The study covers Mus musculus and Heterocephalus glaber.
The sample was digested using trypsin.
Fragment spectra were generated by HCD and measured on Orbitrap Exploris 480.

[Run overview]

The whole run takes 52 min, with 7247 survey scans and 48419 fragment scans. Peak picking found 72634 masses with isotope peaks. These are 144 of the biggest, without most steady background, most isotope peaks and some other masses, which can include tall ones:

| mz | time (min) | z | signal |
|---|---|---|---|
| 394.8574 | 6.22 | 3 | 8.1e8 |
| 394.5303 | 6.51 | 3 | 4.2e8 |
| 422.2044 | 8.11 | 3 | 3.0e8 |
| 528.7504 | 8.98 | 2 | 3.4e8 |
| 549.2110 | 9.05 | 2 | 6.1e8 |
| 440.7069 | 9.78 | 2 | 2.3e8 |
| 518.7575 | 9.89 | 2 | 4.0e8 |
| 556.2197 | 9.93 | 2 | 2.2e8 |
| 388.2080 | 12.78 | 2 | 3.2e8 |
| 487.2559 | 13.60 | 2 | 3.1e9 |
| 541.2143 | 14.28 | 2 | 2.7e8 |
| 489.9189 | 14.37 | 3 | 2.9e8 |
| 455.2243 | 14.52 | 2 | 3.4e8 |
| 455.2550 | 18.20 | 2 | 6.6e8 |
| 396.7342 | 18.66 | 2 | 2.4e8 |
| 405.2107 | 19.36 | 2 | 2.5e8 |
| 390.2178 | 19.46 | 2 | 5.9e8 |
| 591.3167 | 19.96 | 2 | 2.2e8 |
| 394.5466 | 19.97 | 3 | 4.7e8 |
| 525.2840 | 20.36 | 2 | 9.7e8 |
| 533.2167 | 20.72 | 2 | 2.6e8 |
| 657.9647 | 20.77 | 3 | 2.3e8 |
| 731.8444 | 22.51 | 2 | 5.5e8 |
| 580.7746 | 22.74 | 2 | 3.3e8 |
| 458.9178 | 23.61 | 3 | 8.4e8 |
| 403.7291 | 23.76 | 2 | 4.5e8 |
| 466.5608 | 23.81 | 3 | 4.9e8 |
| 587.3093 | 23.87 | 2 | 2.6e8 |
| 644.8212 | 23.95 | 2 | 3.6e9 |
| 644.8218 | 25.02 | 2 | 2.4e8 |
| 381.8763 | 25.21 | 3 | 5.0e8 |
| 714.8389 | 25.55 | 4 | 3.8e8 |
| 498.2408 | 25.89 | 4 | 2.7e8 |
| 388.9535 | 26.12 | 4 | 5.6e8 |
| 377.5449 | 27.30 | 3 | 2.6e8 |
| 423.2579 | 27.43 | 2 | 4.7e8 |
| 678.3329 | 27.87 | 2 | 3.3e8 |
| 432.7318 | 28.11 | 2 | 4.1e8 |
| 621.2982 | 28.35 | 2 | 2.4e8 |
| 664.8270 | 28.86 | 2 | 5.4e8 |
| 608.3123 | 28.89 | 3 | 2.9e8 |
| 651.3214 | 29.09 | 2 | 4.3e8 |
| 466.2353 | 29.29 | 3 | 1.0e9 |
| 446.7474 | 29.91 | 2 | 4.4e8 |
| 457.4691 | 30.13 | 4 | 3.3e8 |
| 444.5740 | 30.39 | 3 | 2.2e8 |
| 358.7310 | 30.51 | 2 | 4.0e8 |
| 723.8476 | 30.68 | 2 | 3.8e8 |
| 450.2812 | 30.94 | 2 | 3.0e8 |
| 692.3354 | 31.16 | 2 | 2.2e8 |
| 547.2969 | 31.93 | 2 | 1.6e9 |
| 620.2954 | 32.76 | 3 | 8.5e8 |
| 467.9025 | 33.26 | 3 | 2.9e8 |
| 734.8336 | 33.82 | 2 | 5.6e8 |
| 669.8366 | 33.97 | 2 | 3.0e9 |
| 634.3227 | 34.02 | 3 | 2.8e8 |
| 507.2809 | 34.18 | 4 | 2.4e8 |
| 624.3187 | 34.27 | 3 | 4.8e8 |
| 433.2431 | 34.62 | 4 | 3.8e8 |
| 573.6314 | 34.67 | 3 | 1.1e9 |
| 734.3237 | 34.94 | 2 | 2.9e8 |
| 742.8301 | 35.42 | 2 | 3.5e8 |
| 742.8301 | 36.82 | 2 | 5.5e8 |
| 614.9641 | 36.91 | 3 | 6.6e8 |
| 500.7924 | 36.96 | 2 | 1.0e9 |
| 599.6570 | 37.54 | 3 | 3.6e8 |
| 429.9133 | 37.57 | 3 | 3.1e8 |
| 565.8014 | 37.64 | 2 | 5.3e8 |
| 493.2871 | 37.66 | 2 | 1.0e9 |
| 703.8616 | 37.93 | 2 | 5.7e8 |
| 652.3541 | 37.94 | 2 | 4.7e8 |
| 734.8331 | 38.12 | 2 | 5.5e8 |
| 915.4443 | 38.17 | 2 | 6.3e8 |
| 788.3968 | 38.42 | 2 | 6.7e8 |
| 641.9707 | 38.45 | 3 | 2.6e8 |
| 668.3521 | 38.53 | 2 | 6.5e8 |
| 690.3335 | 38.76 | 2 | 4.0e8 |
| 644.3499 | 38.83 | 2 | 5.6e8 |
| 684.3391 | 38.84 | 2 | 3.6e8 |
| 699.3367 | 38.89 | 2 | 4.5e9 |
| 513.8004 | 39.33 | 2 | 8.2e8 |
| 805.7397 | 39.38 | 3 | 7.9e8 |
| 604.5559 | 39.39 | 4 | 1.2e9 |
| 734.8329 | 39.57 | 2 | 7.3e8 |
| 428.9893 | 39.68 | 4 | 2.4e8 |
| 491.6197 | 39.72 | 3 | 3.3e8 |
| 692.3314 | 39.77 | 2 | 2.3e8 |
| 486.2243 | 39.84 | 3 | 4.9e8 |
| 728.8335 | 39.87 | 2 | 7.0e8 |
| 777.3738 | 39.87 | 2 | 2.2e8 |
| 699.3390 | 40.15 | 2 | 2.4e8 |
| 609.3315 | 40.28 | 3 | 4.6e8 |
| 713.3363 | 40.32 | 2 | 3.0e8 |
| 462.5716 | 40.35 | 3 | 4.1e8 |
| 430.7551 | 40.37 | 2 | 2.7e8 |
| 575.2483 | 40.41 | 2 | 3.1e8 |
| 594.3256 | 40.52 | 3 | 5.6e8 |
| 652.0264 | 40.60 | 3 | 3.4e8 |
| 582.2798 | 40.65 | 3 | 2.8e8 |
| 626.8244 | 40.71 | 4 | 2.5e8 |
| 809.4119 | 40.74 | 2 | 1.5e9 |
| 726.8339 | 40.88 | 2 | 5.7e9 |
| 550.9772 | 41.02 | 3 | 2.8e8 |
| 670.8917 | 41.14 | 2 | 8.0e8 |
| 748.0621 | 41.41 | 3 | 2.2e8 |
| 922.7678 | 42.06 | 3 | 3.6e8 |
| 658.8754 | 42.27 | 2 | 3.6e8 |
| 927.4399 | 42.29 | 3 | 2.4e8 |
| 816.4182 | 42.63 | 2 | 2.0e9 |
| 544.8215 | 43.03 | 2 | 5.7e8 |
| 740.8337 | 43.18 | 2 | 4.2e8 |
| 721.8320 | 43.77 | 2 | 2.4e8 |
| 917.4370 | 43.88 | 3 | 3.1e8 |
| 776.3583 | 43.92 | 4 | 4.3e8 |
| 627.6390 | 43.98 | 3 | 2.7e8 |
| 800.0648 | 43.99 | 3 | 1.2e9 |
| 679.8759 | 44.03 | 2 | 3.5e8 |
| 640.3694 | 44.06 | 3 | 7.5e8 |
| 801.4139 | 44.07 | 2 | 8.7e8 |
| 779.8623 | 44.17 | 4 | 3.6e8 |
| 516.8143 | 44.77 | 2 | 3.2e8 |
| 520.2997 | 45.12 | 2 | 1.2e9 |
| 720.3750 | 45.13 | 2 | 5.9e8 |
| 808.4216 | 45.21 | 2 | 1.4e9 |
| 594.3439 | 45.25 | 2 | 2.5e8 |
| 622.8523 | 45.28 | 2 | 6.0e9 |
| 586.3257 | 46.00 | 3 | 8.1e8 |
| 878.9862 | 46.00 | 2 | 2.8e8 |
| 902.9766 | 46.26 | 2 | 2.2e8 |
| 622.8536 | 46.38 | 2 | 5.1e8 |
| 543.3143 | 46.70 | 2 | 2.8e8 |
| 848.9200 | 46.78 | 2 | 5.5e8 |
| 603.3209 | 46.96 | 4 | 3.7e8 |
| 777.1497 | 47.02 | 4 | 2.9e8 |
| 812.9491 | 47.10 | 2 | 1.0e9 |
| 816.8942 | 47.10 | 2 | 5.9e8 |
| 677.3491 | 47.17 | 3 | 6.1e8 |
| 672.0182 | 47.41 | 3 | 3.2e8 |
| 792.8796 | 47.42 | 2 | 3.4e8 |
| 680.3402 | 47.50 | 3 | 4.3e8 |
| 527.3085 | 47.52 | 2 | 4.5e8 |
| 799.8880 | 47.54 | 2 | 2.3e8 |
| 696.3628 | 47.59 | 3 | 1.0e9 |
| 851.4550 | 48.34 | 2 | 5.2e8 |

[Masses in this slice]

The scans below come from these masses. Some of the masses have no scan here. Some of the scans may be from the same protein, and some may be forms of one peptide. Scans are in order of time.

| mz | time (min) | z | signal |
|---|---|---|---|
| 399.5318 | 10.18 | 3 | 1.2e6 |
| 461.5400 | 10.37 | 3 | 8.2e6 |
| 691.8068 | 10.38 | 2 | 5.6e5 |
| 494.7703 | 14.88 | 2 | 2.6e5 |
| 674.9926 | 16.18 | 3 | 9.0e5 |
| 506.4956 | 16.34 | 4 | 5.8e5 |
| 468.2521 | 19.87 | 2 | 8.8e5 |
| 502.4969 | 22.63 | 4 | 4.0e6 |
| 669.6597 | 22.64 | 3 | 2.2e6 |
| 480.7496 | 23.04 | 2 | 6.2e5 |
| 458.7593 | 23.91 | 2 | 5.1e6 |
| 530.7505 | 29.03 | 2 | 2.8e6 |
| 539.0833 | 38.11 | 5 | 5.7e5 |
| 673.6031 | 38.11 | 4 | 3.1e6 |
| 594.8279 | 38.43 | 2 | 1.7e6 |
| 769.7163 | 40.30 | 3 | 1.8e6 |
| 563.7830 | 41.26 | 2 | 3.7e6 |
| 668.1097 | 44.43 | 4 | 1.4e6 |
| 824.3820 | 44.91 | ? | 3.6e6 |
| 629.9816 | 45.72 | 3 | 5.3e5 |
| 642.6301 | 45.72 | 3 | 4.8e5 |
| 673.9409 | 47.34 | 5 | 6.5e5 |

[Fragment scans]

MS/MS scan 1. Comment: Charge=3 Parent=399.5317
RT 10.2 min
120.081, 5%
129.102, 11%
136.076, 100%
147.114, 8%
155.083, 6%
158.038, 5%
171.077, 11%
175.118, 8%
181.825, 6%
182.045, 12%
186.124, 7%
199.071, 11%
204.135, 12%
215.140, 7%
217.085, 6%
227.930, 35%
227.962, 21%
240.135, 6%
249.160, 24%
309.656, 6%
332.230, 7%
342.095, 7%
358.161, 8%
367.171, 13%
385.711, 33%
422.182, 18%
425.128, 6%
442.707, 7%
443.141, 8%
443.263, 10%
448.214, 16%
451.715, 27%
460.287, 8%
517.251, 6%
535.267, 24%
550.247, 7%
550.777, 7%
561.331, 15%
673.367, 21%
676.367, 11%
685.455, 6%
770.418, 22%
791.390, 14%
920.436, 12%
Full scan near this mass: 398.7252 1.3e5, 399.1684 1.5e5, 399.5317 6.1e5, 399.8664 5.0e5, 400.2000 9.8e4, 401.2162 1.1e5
Ions assigned: 147.114 [y1+ +K], 204.135 [y2+ +G], 332.230 [y3+ +K], 460.287 [y4+ +Q], 561.331 [y5+ +T], 676.367 [y6+ +D], 791.390 [y7+ +D], 920.436 [y8+ +E], 517.251 [y9++ +I], 129.102 [y1-H2O+], 186.124 [y2-H2O+], 443.263 [y4-NH3+], 451.715 [y8-H2O++], 249.160 [a2+], 358.161 [int IED], 136.076 [imm. Y]
Match: YIEDDTQKGK
Confidence: secure, 99%
Other candidates: none found
Protein: Guanine nucleotide exchange factor C9orf72 homolog (C9orf72, Q6DFW0, Mus musculus)

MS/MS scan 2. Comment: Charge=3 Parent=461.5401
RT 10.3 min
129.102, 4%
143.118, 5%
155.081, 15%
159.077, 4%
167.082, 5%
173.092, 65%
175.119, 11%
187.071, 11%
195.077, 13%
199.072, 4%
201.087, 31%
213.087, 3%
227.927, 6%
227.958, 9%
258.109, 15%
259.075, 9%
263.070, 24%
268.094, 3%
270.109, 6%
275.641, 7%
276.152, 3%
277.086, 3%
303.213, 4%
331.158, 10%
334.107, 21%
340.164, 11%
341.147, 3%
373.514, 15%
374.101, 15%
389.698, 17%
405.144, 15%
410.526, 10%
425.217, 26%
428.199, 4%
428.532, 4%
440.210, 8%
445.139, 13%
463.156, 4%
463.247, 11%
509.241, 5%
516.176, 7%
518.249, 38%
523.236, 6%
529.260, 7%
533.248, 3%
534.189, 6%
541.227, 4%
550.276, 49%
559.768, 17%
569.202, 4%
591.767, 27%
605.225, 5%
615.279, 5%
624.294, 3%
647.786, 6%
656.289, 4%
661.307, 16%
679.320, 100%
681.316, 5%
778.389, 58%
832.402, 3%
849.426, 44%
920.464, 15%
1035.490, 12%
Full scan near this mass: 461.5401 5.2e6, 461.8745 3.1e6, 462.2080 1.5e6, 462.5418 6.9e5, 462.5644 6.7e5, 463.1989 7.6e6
Ions assigned: 175.119 [y1+ +R], 303.213 [y2+ +K], 463.247 [y3+ +C[+57.0215]], 550.276 [y4+ +S], 275.641 [y4++], 679.320 [y5+ +E], 340.164 [y5++], 778.389 [y6+ +V], 389.698 [y6++], 849.426 [y7+ +A], 425.217 [y7++], 920.464 [y8+ +A], 1035.490 [y9+ +D], 518.249 [y9++], 591.767 [y10++ +M[+15.9949]], 656.289 [y11++ +E], 201.087 [b2+ +AE], 534.189 [b5+ +M[+15.9949]DA], 605.225 [b6+ +A], 533.248 [y4-NH3+], 661.307 [y5-H2O+], 331.158 [y5-H2O++], 832.402 [y7-NH3+], 509.241 [y9-H2O++], 559.768 [y10-CH4SO++], 445.139 [b4-H2O+], 516.176 [b5-H2O+], 541.227 [b6-CH4SO+], 173.092 [a2+], 440.210 [p-CH4SO+++], 159.077 [int DA-CO], 187.071 [int DA], 258.109 [int DAA], 259.075 [int EM[+15.9949]-H2O], 263.070 [int M[+15.9949]D], 277.086 [int EM[+15.9949]], 334.107 [int M[+15.9949]DA], 405.144 [int M[+15.9949]DAA]
Match: AEM[+15.9949]DAAVESC[+57.0215]KR
Confidence: secure, 99%
Other candidates: none found
Protein: Methylmalonate-semialdehyde/malonate-semialdehyde dehydrogenase [acylating], mitochondrial (Aldh6a1, Q9EQ20, Mus musculus)

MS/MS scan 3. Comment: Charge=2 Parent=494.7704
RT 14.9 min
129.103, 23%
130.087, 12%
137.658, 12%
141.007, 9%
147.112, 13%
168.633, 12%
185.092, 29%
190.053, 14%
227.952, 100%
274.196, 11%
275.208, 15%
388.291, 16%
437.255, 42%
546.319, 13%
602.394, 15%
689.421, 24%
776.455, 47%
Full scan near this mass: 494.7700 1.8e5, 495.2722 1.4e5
Ions assigned: 147.112 [y1+ +K], 275.208 [y2+ +K], 388.291 [y3+ +I], 602.394 [y5+ +VD], 689.421 [y6+ +S], 776.455 [y7+ +S], 437.255 [y8++ +P], 129.103 [y1-H2O+], 130.087 [y1-NH3+], 185.092 [a2+]
Match: DPSSVDIKK
Confidence: secure, 99%
Other candidates: none found
Protein: Tyrosine-protein phosphatase non-receptor type 1 (Ptpn1, P35821, Mus musculus)

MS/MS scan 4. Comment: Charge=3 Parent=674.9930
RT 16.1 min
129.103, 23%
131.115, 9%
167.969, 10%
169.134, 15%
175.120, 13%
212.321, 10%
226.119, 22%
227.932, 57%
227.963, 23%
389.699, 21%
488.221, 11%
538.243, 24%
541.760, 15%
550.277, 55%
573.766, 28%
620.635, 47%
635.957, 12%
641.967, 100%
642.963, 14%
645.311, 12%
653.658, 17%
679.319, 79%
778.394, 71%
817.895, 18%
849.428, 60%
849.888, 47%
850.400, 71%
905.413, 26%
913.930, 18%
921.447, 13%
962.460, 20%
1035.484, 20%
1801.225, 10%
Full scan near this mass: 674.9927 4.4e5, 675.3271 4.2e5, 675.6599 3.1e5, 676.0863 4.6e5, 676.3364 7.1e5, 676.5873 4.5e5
Relative to scan 2, this peptide measures about 640.36 Da heavier. The peaks in common include scan 2's y1+, y4+, y5+, y6+, y6++, y7+ and y9+.
Ions assigned: 175.120 [y1+ +R], 550.277 [y4+ +SC[+57.0215]K], 679.319 [y5+ +E], 778.394 [y6+ +V], 389.699 [y6++], 849.428 [y7+ +A], 1035.484 [y9+ +DA], 849.888 [y15++], 913.930 [y16++ +Q], 962.460 [y17++ +P], 641.967 [y17+++], 817.895 [y15-CH4SO++], 905.413 [y16-NH3++], 169.134 [a2+], 653.658 [p-CH4SO+++], 226.119 [int PQ]
Match: VPQSTKAEM[+15.9949]DAAVESC[+57.0215]KR
Confidence: secure, 99%
Other candidates: none found
Protein: Methylmalonate-semialdehyde/malonate-semialdehyde dehydrogenase [acylating], mitochondrial (Aldh6a1, Q9EQ20, Mus musculus)

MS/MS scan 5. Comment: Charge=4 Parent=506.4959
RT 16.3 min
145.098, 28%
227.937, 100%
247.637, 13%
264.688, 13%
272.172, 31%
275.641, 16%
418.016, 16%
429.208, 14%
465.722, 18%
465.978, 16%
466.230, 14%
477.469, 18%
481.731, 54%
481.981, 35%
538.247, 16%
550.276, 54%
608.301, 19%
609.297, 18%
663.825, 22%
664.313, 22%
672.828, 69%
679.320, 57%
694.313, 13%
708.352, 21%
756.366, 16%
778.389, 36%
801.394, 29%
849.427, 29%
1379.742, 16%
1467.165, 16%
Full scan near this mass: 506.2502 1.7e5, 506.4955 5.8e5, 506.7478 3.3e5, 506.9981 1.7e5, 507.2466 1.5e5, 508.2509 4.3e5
The same neutral mass as scan 4, in a different charge state and at about the same time. Shared peaks include scan 4's y4+, y5+, y6+ and y7+.
Ions assigned: 550.276 [y4+], 275.641 [y4++], 679.320 [y5+ +E], 778.389 [y6+ +V], 849.427 [y7+ +A], 481.731 [y17++++], 672.828 [b13++], 663.825 [b13-H2O++], 664.313 [b13-NH3++], 481.981 [y17++++ isotope]
Match: VPQSTKAEM[+15.9949]DAAVESC[+57.0215]KR
Confidence: uncertain, 60%
Other candidates: none found
Protein: Methylmalonate-semialdehyde/malonate-semialdehyde dehydrogenase [acylating], mitochondrial (Aldh6a1, Q9EQ20, Mus musculus), if the peptide is right

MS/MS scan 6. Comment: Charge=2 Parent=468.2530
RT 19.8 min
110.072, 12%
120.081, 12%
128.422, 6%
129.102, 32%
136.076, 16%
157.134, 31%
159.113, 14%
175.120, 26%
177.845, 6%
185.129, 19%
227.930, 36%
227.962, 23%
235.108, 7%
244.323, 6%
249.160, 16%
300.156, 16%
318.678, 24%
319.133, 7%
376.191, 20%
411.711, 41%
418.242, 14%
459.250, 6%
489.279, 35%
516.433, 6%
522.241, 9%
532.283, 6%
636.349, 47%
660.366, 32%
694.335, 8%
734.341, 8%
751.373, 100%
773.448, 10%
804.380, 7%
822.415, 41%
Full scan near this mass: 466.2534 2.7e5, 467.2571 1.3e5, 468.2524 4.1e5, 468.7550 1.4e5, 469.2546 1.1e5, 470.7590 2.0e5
Ions assigned: 175.120 [y1+ +R], 418.242 [y3+ +KD], 489.279 [y4+ +A], 636.349 [y5+ +F], 318.678 [y5++], 751.373 [y6+ +D], 376.191 [y6++], 822.415 [y7+ +A], 411.711 [y7++], 185.129 [b2+ +LA], 300.156 [b3+ +D], 157.134 [a2+], 459.250 [p-H2O++], 120.081 [imm. F]
Match: LADFAKDR
Confidence: secure, 99%
Other candidates: none found
Protein: Adenylosuccinate lyase (Adsl, P54822, Mus musculus)

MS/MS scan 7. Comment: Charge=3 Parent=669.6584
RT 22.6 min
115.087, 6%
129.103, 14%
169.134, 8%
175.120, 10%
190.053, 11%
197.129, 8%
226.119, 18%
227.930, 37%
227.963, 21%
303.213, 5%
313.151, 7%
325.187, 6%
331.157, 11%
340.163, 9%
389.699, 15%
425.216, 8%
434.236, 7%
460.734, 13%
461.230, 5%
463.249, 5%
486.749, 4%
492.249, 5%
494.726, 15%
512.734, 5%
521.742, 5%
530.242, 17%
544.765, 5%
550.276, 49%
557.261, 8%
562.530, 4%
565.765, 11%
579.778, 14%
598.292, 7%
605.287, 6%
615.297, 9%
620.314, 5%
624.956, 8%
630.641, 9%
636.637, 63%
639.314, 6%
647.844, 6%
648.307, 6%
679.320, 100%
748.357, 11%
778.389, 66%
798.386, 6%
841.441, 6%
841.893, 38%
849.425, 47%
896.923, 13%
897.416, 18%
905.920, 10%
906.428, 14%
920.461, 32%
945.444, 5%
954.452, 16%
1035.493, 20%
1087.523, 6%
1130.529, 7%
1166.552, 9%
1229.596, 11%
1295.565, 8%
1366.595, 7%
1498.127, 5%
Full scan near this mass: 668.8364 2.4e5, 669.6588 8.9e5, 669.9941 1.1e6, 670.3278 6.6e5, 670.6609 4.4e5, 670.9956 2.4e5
Against scan 4, this peptide measures about 16.00 Da lighter. The peaks in common include scan 4's y1+, y4+, y5+, y6+, y6++, y7+ and y9+. Moved by the same mass, divided by the ion's charge: scan 4's y15++ to 841.893, y16++ to 905.920, y17++ to 954.452, y17+++ to 636.637.
Ions assigned: 175.120 [y1+ +R], 303.213 [y2+ +K], 463.249 [y3+ +C[+57.0215]], 550.276 [y4+ +S], 679.320 [y5+ +E], 340.163 [y5++], 778.389 [y6+ +V], 389.699 [y6++], 849.425 [y7+ +A], 425.216 [y7++], 920.461 [y8+ +A], 460.734 [y8++], 1035.493 [y9+ +D], 1166.552 [y10+ +M], 1295.565 [y11+ +E], 1366.595 [y12+ +A], 798.386 [y14++ +TK], 841.893 [y15++ +S], 905.920 [y16++ +Q], 954.452 [y17++ +P], 636.637 [y17+++], 197.129 [b2+ +VP], 325.187 [b3+ +Q], 841.441 [b8+], 486.749 [b9++ +M], 1087.523 [b10+ +D], 579.778 [b11++ +A], 1229.596 [b12+ +A], 615.297 [b12++], 331.157 [y5-H2O++], 896.923 [y16-H2O++], 897.416 [y16-NH3++], 945.444 [y17-H2O++], 169.134 [a2+], 226.119 [int PQ], 313.151 [int PQS], 906.428 [y16++ isotope]
Match: VPQSTKAEMDAAVESC[+57.0215]KR
Confidence: secure, 99%
Other candidates: none found
Protein: Methylmalonate-semialdehyde/malonate-semialdehyde dehydrogenase [acylating], mitochondrial (Aldh6a1, Q9EQ20, Mus musculus)

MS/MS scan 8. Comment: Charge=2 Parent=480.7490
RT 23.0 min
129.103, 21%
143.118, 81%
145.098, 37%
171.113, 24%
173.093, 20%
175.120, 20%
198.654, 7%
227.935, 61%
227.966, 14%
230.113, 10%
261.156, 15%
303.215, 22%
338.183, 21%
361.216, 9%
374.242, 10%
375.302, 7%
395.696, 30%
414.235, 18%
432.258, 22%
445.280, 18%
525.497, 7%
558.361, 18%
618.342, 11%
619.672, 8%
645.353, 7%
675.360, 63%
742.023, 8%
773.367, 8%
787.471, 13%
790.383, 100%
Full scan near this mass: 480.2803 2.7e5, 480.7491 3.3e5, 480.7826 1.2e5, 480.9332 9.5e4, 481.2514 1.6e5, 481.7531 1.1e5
Ions assigned: 175.120 [y1+ +R], 303.215 [y2+ +K], 432.258 [y3+ +E], 618.342 [y4+ +W], 675.360 [y5+ +G], 338.183 [y5++], 790.383 [y6+ +D], 395.696 [y6++], 171.113 [b2+ +GL], 773.367 [y6-NH3+], 143.118 [a2+]
Match: GLDGWEKR
Confidence: secure, 99%
Other candidates: none found
Protein: Adenylosuccinate synthetase isozyme 2 (Adss2, P46664, Mus musculus)

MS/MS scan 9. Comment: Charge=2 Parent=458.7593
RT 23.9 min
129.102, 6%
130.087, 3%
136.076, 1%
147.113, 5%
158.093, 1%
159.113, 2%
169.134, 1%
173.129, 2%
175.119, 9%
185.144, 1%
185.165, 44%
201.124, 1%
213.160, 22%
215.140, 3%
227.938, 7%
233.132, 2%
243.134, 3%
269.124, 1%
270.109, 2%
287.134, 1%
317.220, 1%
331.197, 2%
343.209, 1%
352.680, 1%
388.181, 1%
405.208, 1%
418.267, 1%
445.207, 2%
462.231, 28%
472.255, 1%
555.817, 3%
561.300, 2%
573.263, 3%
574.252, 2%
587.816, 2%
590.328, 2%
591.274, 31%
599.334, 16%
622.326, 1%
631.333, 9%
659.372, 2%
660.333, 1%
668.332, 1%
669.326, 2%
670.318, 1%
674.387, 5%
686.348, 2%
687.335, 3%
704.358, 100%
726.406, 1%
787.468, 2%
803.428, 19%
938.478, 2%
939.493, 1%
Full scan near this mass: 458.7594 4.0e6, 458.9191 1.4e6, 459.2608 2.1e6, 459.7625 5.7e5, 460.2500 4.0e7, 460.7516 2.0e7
Ions assigned: 175.119 [y1+ +R], 405.208 [y3+ +TE], 462.231 [y4+ +G], 591.274 [y5+ +E], 704.358 [y6+ +L], 352.680 [y6++], 803.428 [y7+ +V], 213.160 [b2+ +IV], 158.093 [y1-NH3+], 287.134 [y2-NH3+], 388.181 [y3-NH3+], 445.207 [y4-NH3+], 573.263 [y5-H2O+], 574.252 [y5-NH3+], 686.348 [y6-H2O+], 687.335 [y6-NH3+], 185.165 [a2+], 215.140 [int LE-CO], 243.134 [int LE]
Match: IVLEGTER
Confidence: secure, 99%
Other candidates: none found
Protein: Guanine nucleotide exchange factor C9orf72 homolog (C9orf72, Q6DFW0, Mus musculus)

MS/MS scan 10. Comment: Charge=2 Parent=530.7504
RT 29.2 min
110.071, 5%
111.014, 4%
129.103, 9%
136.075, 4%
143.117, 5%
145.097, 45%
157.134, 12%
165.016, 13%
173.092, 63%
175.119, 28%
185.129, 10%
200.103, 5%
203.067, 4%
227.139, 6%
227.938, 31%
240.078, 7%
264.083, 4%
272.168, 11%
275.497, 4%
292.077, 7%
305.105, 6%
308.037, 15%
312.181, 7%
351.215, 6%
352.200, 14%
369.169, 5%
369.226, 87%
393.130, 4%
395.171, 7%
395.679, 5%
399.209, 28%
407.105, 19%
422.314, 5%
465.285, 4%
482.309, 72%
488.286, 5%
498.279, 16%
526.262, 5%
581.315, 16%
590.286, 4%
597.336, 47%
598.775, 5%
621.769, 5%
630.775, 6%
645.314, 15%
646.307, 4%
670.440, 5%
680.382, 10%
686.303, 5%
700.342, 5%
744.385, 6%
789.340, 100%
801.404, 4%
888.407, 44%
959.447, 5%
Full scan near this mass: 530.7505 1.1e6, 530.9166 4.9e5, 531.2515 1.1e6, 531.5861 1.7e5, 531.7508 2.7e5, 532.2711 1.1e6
Ions assigned: 175.119 [y1+ +R], 272.168 [y2+ +P], 369.226 [y3+ +P], 597.336 [y5+ +LD], 744.385 [y6+ +M[+15.9949]], 801.404 [y7+ +G], 789.340 [b7+], 351.215 [y3-H2O+], 352.200 [y3-NH3+]
Match: C[+57.0215]VGM[+15.9949]LDPPR
Confidence: probable, 95%
Other candidates: none found
Protein: Sarcoplasmic/endoplasmic reticulum calcium ATPase 2 (Atp2a2, O55143, Mus musculus) (or a close relative)

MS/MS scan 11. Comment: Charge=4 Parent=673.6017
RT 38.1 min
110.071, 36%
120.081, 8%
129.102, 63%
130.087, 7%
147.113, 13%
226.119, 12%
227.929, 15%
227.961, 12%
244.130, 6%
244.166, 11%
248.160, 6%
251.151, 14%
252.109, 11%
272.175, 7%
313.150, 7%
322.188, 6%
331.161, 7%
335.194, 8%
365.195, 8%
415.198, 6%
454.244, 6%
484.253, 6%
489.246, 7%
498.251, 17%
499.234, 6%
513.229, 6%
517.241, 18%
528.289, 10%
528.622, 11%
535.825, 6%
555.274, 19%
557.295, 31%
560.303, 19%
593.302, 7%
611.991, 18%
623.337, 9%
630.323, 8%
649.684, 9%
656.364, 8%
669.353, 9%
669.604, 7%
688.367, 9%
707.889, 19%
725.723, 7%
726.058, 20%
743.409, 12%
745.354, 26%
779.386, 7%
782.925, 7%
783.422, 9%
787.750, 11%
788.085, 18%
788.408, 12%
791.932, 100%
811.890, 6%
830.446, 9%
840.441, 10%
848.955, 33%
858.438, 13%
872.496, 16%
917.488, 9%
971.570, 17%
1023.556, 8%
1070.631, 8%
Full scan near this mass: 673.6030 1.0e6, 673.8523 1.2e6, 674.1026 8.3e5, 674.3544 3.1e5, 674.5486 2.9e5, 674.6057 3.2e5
Ions assigned: 147.113 [y1+ +K], 248.160 [y2+ +T], 335.194 [y3+ +S], 560.303 [y5+ +PQ], 872.496 [y8+ +GRV], 971.570 [y9+ +V], 1070.631 [y10+ +V], 535.825 [y10++], 707.889 [y13++ +TNE], 743.409 [y14++ +A], 791.932 [y15++ +P], 528.289 [y15+++], 848.955 [y16++ +N], 917.488 [y17++ +H], 611.991 [y17+++], 649.684 [y18+++ +I], 725.723 [y20+++ +ID], 787.750 [y21+++ +W], 830.446 [y22+++ +K], 331.161 [b3+ +SDK], 517.241 [b4+ +W], 630.323 [b5+ +I], 745.354 [b6+ +D], 858.438 [b7+ +I], 498.251 [b8++ +H], 555.274 [b9++ +N], 129.102 [y1-H2O+], 130.087 [y1-NH3+], 782.925 [y15-H2O++], 783.422 [y15-NH3++], 313.150 [b3-H2O+], 499.234 [b4-H2O+], 489.246 [b8-H2O++], 669.353 [p-NH3++++], 226.119 [int PQ], 244.130 [int DK], 251.151 [int IH], 252.109 [int HN], 365.195 [int IHN], 415.198 [int WID], 513.229 [int PATNE], 110.071 [imm. H], 528.622 [y15+++ isotope], 669.604 [p-NH3++++ isotope], 788.085 [y21+++ isotope]
Match: SDKWIDIHNPATNEVVGRVPQSTK
Confidence: secure, 99%
Other candidates: none found
Protein: Methylmalonate-semialdehyde/malonate-semialdehyde dehydrogenase [acylating], mitochondrial (Aldh6a1, Q9EQ20, Mus musculus)

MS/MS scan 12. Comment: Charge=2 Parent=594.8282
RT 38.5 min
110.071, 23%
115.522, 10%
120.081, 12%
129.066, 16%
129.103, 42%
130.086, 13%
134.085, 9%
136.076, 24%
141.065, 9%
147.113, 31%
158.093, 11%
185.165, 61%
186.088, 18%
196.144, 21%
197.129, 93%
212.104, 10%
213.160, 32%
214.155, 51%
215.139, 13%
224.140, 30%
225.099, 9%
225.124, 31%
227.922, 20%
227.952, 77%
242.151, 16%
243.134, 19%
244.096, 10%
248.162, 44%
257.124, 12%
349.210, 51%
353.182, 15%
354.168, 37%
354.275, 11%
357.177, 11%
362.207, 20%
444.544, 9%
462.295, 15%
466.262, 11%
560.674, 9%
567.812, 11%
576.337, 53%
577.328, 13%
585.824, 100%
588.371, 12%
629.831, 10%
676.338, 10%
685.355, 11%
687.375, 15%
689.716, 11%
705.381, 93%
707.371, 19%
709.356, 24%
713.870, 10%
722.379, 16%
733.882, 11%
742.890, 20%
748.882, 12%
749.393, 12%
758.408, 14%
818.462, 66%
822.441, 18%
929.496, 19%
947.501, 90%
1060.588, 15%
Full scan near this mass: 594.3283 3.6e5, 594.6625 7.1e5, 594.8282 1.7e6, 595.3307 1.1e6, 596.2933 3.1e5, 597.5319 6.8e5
Ions assigned: 147.113 [y1+ +K], 248.162 [y2+ +T], 349.210 [y3+ +T], 462.295 [y4+ +L], 576.337 [y5+ +N], 705.381 [y6+ +E], 818.462 [y7+ +L], 947.501 [y8+ +E], 1060.588 [y9+ +L], 242.151 [b2+ +QL], 129.103 [y1-H2O+], 130.086 [y1-NH3+], 687.375 [y6-H2O+], 929.496 [y8-H2O+], 224.140 [b2-H2O+], 225.124 [b2-NH3+], 353.182 [b3-H2O+], 354.168 [b3-NH3+], 709.356 [b6-H2O+], 822.441 [b7-H2O+], 214.155 [a2+], 585.824 [p-H2O++], 197.129 [int LT-H2O], 215.139 [int LT], 243.134 [int LE], 244.096 [int EN], 357.177 [int LEN]
Match: QLELENLTTK
Confidence: secure, 99%
Other candidates: none found
Protein: Tyrosine-protein phosphatase non-receptor type 1 (Ptpn1, P35821, Mus musculus)

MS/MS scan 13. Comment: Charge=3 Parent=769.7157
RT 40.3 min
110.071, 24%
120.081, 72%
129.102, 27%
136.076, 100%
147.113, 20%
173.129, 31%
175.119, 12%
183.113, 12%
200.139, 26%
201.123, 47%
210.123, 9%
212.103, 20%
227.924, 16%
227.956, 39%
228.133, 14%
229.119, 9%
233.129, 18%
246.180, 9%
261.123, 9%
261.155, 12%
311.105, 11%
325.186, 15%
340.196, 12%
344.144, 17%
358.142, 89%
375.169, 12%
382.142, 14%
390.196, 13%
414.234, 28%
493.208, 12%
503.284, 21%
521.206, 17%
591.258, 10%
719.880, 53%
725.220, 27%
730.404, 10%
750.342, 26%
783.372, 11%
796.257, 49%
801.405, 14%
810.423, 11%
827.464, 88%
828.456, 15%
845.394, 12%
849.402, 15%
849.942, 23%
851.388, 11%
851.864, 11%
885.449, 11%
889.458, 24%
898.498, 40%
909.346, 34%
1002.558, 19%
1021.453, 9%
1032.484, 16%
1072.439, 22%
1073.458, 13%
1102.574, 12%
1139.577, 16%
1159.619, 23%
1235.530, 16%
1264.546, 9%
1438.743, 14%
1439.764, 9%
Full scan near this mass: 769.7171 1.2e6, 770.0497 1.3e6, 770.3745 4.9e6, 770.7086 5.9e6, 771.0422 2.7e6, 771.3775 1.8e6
Ions assigned: 147.113 [y1+ +K], 246.180 [y2+ +V], 889.458 [y8+], 1002.558 [y9+ +I], 1438.743 [y13+], 719.880 [y13++], 801.405 [y14++ +Y], 849.942 [y15++ +P], 885.449 [y16++ +A], 228.133 [b2+ +QV], 375.169 [b3+ +M[+15.9949]], 129.102 [y1-H2O+], 210.123 [b2-H2O+], 358.142 [b3-NH3+], 521.206 [b4-NH3+], 591.258 [b5-H2O+], 851.388 [b7-H2O+], 200.139 [a2+], 382.142 [int M[+15.9949]YA], 414.234 [int VNTV], 110.071 [imm. H], 136.076 [imm. Y]
Match: QVM[+15.9949]YAPYPTTHIDVDVNTVK
Confidence: secure, 99%
Other candidates: none found
Protein: Guanine nucleotide exchange factor C9orf72 homolog (C9orf72, Q6DFW0, Mus musculus)
Probable second peptide in the scan: YGKDATNVGDEGGFAPNILENK (3+), giving 261.155 [y2+], 390.196 [y3+], 503.284 [y4+], 730.404 [y6+], 750.342 [b7+], 827.464 [y7+], 849.402 [b8+], 898.498 [y8+], 1021.453 [b10+], 1264.546 [b13+]

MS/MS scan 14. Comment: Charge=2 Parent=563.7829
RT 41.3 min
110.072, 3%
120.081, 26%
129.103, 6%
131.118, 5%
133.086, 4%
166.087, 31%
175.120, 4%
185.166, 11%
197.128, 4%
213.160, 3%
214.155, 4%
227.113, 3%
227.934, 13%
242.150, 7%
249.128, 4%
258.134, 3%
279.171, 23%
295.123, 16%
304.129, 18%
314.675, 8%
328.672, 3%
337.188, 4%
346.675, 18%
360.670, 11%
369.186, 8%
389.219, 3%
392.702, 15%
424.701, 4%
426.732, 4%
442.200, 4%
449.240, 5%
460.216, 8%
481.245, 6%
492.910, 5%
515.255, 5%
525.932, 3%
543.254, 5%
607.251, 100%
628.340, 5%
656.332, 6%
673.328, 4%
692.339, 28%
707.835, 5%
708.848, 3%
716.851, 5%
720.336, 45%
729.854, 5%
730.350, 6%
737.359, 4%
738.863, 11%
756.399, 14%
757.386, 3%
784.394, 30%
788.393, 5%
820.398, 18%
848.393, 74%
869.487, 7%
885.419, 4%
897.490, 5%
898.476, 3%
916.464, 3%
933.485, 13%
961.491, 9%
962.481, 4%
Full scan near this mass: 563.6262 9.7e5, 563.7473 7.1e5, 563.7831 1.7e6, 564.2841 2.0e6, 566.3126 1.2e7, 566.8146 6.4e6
Ions assigned: 166.087 [y1+ +F], 279.171 [y2+ +L], 460.216 [b4+], 607.251 [b5+ +M[+15.9949]], 304.129 [b5++], 720.336 [b6+ +I], 360.670 [b6++], 848.393 [b7+ +Q], 424.701 [b7++], 481.245 [b8++ +L], 389.219 [y3-H2O+], 737.359 [y6-NH3+], 227.113 [b2-NH3+], 543.254 [b5-CH4SO+], 295.123 [b5-H2O++], 784.394 [b7-CH4SO+], 692.339 [a6+], 820.398 [a7+], 214.155 [int IQ-CO], 242.150 [int IQ], 120.081 [imm. F]
Match: SRESM[+15.9949]IQLF
Confidence: secure, 99%
Other candidates: none found
Protein: Adenylosuccinate synthetase isozyme 2 (Adss2, P46664, Mus musculus) (or a close relative)

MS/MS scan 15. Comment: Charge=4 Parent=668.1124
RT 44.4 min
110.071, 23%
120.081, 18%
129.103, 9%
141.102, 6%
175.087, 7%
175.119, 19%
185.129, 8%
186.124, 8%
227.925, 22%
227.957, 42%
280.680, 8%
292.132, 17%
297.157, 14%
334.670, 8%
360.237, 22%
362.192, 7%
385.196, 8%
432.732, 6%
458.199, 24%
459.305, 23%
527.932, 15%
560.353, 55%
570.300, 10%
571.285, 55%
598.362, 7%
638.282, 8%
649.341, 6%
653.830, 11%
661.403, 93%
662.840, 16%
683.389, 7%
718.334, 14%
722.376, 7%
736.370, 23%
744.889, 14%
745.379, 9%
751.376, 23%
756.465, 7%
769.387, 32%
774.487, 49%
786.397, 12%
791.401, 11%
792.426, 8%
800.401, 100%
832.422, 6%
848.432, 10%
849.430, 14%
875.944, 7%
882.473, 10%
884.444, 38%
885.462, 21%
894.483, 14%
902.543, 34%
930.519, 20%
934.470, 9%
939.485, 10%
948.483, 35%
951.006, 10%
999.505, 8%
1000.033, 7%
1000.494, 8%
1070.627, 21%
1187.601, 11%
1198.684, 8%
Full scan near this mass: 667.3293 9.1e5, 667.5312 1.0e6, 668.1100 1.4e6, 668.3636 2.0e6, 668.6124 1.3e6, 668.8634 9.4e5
Ions assigned: 175.119 [y1+ +R], 360.237 [y3+ +GK], 459.305 [y4+ +V], 560.353 [y5+ +T], 280.680 [y5++], 661.403 [y6+ +T], 774.487 [y7+ +L], 902.543 [y8+ +Q], 1070.627 [y10+ +PA], 1198.684 [y11+ +Q], 792.426 [y14++ +THF], 894.483 [y16++ +GF], 458.199 [b4+], 571.285 [b5+ +L], 334.670 [b6++ +P], 769.387 [b7+ +T], 385.196 [b7++], 882.473 [b8+ +L], 939.485 [b9+ +G], 1187.601 [b11+ +FT], 662.840 [b12++ +H], 736.370 [b13++ +F], 800.401 [b14++ +Q], 884.444 [b16++ +PA], 948.483 [b17++ +Q], 756.465 [y7-H2O+], 751.376 [b7-H2O+], 432.732 [b8-H2O++], 653.830 [b12-H2O++], 791.401 [b14-H2O++], 875.944 [b16-NH3++], 186.124 [int GK], 297.157 [int QPA], 110.071 [imm. H], 120.081 [imm. F]
Match: DRADLPTLGFTHFQPAQLTTVGKR
Confidence: secure, 99%
Other candidates: none found
Protein: Adenylosuccinate lyase (Adsl, P54822, Mus musculus)

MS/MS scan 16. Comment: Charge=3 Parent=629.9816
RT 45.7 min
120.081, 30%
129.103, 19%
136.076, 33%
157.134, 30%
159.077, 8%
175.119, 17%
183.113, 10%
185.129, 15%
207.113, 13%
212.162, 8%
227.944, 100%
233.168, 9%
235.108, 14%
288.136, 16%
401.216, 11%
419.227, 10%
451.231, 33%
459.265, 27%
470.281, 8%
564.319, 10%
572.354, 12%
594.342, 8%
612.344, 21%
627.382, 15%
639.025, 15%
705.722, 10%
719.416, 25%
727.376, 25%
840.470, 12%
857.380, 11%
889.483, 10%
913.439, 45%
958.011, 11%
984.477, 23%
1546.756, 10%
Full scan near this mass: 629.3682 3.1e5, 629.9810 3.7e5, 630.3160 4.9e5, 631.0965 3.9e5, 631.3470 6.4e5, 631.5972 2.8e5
Ions assigned: 175.119 [y1+ +R], 451.231 [y3+ +FE], 564.319 [y4+ +I], 727.376 [y5+ +Y], 913.439 [y7+ +GE], 984.477 [y8+ +A], 185.129 [b2+ +AI], 419.227 [b4+ +SF], 401.216 [b4-H2O+], 157.134 [a2+], 207.113 [int SF-CO], 235.108 [int SF], 120.081 [imm. F], 136.076 [imm. Y]
Match: AISFVGSNQAGEYIFER
Confidence: secure, 99%
Other candidates: none found
Protein: Methylmalonate-semialdehyde/malonate-semialdehyde dehydrogenase [acylating], mitochondrial (Aldh6a1, Q9EQ20, Mus musculus)

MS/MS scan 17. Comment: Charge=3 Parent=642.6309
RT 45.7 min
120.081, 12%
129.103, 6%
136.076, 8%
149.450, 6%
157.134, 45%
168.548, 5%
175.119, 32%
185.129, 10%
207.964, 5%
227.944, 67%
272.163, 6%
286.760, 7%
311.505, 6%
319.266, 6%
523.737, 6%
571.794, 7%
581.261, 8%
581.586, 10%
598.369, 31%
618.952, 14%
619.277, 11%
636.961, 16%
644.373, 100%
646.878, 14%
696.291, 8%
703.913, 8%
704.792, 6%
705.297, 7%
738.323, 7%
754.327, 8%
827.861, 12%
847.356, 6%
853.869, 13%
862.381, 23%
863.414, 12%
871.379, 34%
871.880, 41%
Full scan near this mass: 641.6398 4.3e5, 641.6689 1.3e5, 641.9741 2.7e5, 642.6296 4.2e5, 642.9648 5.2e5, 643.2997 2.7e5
Ions assigned: 175.119 [y1+ +R], 704.792 [y12++], 754.327 [y13++ +V], 827.861 [y14++ +F], 871.379 [y15++ +S], 618.952 [y16+++ +I], 185.129 [b2+ +AI], 272.163 [b3+ +S], 862.381 [y15-H2O++], 157.134 [a2+], 636.961 [p-NH3+++], 120.081 [imm. F], 136.076 [imm. Y], 705.297 [y12++ isotope], 871.880 [y15++ isotope]
Match: AISFVGSNQAGEYIFER with a calcium ion in place of two protons (+37.947 Da) (unlocalised)
Confidence: uncertain, 40%
Other candidates: none found
Protein: Methylmalonate-semialdehyde/malonate-semialdehyde dehydrogenase [acylating], mitochondrial (Aldh6a1, Q9EQ20, Mus musculus), if the peptide is right

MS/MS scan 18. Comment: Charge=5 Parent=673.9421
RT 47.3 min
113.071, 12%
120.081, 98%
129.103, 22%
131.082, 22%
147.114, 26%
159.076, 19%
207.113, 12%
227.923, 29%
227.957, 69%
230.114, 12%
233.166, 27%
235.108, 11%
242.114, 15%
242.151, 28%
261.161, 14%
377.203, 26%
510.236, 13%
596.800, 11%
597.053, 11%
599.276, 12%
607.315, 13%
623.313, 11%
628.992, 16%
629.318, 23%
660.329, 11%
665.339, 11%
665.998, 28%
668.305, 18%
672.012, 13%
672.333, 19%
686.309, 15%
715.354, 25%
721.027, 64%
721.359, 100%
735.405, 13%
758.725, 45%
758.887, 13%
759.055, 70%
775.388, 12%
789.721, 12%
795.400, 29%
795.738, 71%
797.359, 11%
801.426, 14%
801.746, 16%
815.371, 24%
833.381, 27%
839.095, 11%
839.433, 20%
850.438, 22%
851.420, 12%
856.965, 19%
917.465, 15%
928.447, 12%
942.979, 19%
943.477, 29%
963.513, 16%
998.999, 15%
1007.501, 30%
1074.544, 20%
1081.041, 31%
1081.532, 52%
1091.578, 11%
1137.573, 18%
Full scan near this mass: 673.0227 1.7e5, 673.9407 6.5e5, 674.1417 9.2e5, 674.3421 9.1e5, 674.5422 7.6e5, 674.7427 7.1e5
Ions assigned: 147.114 [y1+ +K], 377.203 [y3+ +TE], 607.315 [y5+ +MV], 735.405 [y6+ +K], 850.438 [y7+ +D], 963.513 [y8+ +L], 1091.578 [y9+ +Q], 856.965 [y14++], 942.979 [y16++ +GD], 628.992 [y16+++], 1007.501 [y17++ +E], 672.012 [y17+++], 1081.041 [y18++ +F], 721.027 [y18+++], 1137.573 [y19++ +L], 758.725 [y19+++], 839.095 [y21+++ +LQ], 159.076 [b2+ +GT], 839.433 [b23+++], 129.103 [y1-H2O+], 1074.544 [y9-NH3+], 998.999 [y17-NH3++], 242.114 [b3-H2O+], 599.276 [b7-H2O+], 686.309 [b8-H2O+], 833.381 [b9-H2O+], 131.082 [a2+], 207.113 [int SF-CO], 230.114 [int TQ], 233.166 [int FL-CO], 235.108 [int SF], 242.151 [int LQ], 261.161 [int FL], 120.081 [imm. F], 721.359 [y18+++ isotope], 759.055 [y19+++ isotope], 943.477 [y16++ isotope]
Match: GTTGTQASFLQLFEGDHQKVEQLDKMVTEK
Confidence: probable, 90%
Other candidates: none found
Protein: Adenylosuccinate lyase (Adsl, P54822, Mus musculus)

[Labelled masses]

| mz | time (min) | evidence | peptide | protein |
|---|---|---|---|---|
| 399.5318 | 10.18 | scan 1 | YIEDDTQKGK | C9orf72 |
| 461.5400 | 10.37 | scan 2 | AEM[+15.9949]DAAVESC[+57.0215]KR | Aldh6a1 |
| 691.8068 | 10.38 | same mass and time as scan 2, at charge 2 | AEM[+15.9949]DAAVESC[+57.0215]KR | Aldh6a1 |
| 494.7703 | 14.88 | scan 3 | DPSSVDIKK | Ptpn1 |
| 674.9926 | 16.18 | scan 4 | VPQSTKAEM[+15.9949]DAAVESC[+57.0215]KR | Aldh6a1 |
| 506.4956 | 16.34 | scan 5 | VPQSTKAEM[+15.9949]DAAVESC[+57.0215]KR (uncertain) | Aldh6a1, if the peptide is right |
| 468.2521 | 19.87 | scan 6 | LADFAKDR | Adsl |
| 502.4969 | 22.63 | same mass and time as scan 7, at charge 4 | VPQSTKAEMDAAVESC[+57.0215]KR | Aldh6a1 |
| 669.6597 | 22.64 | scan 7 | VPQSTKAEMDAAVESC[+57.0215]KR | Aldh6a1 |
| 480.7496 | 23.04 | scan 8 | GLDGWEKR | Adss2 |
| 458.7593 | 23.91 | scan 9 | IVLEGTER | C9orf72 |
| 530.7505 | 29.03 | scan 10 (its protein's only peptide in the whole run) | C[+57.0215]VGM[+15.9949]LDPPR | Atp2a2 (or a close relative) (rests on one peptide) |
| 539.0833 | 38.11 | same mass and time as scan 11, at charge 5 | SDKWIDIHNPATNEVVGRVPQSTK | Aldh6a1 |
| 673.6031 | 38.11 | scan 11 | SDKWIDIHNPATNEVVGRVPQSTK | Aldh6a1 |
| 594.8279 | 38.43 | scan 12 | QLELENLTTK | Ptpn1 |
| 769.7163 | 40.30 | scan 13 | QVM[+15.9949]YAPYPTTHIDVDVNTVK | C9orf72 |
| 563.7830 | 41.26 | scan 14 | SRESM[+15.9949]IQLF | Adss2 (or a close relative) |
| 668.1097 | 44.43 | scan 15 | DRADLPTLGFTHFQPAQLTTVGKR | Adsl |
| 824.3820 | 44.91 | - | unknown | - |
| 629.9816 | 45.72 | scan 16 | AISFVGSNQAGEYIFER | Aldh6a1 |
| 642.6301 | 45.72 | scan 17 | AISFVGSNQAGEYIFER, carrying a calcium ion in place of two protons (+37.947 Da) at an undetermined site (only a guess) | Aldh6a1, if the peptide is right |
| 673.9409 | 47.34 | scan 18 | GTTGTQASFLQLFEGDHQKVEQLDKMVTEK | Adsl |

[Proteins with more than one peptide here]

- Scans 1, 9 and 13: 3 peptides of Guanine nucleotide exchange factor C9orf72 homolog (C9orf72, Q6DFW0, Mus musculus). These scans cover residues 157-164, 297-316 and 415-424 of its 481 residues.
- Scans 2, 4, 7, 11 and 16: 4 peptides of Methylmalonate-semialdehyde/malonate-semialdehyde dehydrogenase [acylating], mitochondrial (Aldh6a1, Q9EQ20, Mus musculus). These scans cover residues 53-88 and 256-272 of its 535 residues. Scans 5 and 17 may belong here too.
- Scans 3 and 12: 2 peptides of Tyrosine-protein phosphatase non-receptor type 1 (Ptpn1, P35821, Mus musculus). These scans cover residues 157-166 and 240-248 of its 432 residues.
- Scans 6, 15 and 18: 3 peptides of Adenylosuccinate lyase (Adsl, P54822, Mus musculus). These scans cover residues 142-171 and 200-229 of its 484 residues.
- Scans 8 and 14: 2 peptides of Adenylosuccinate synthetase isozyme 2 (Adss2, P46664, Mus musculus). These scans cover residues 119-126 and 448-456 of its 456 residues. 1 of the peptides could also come from a close relative.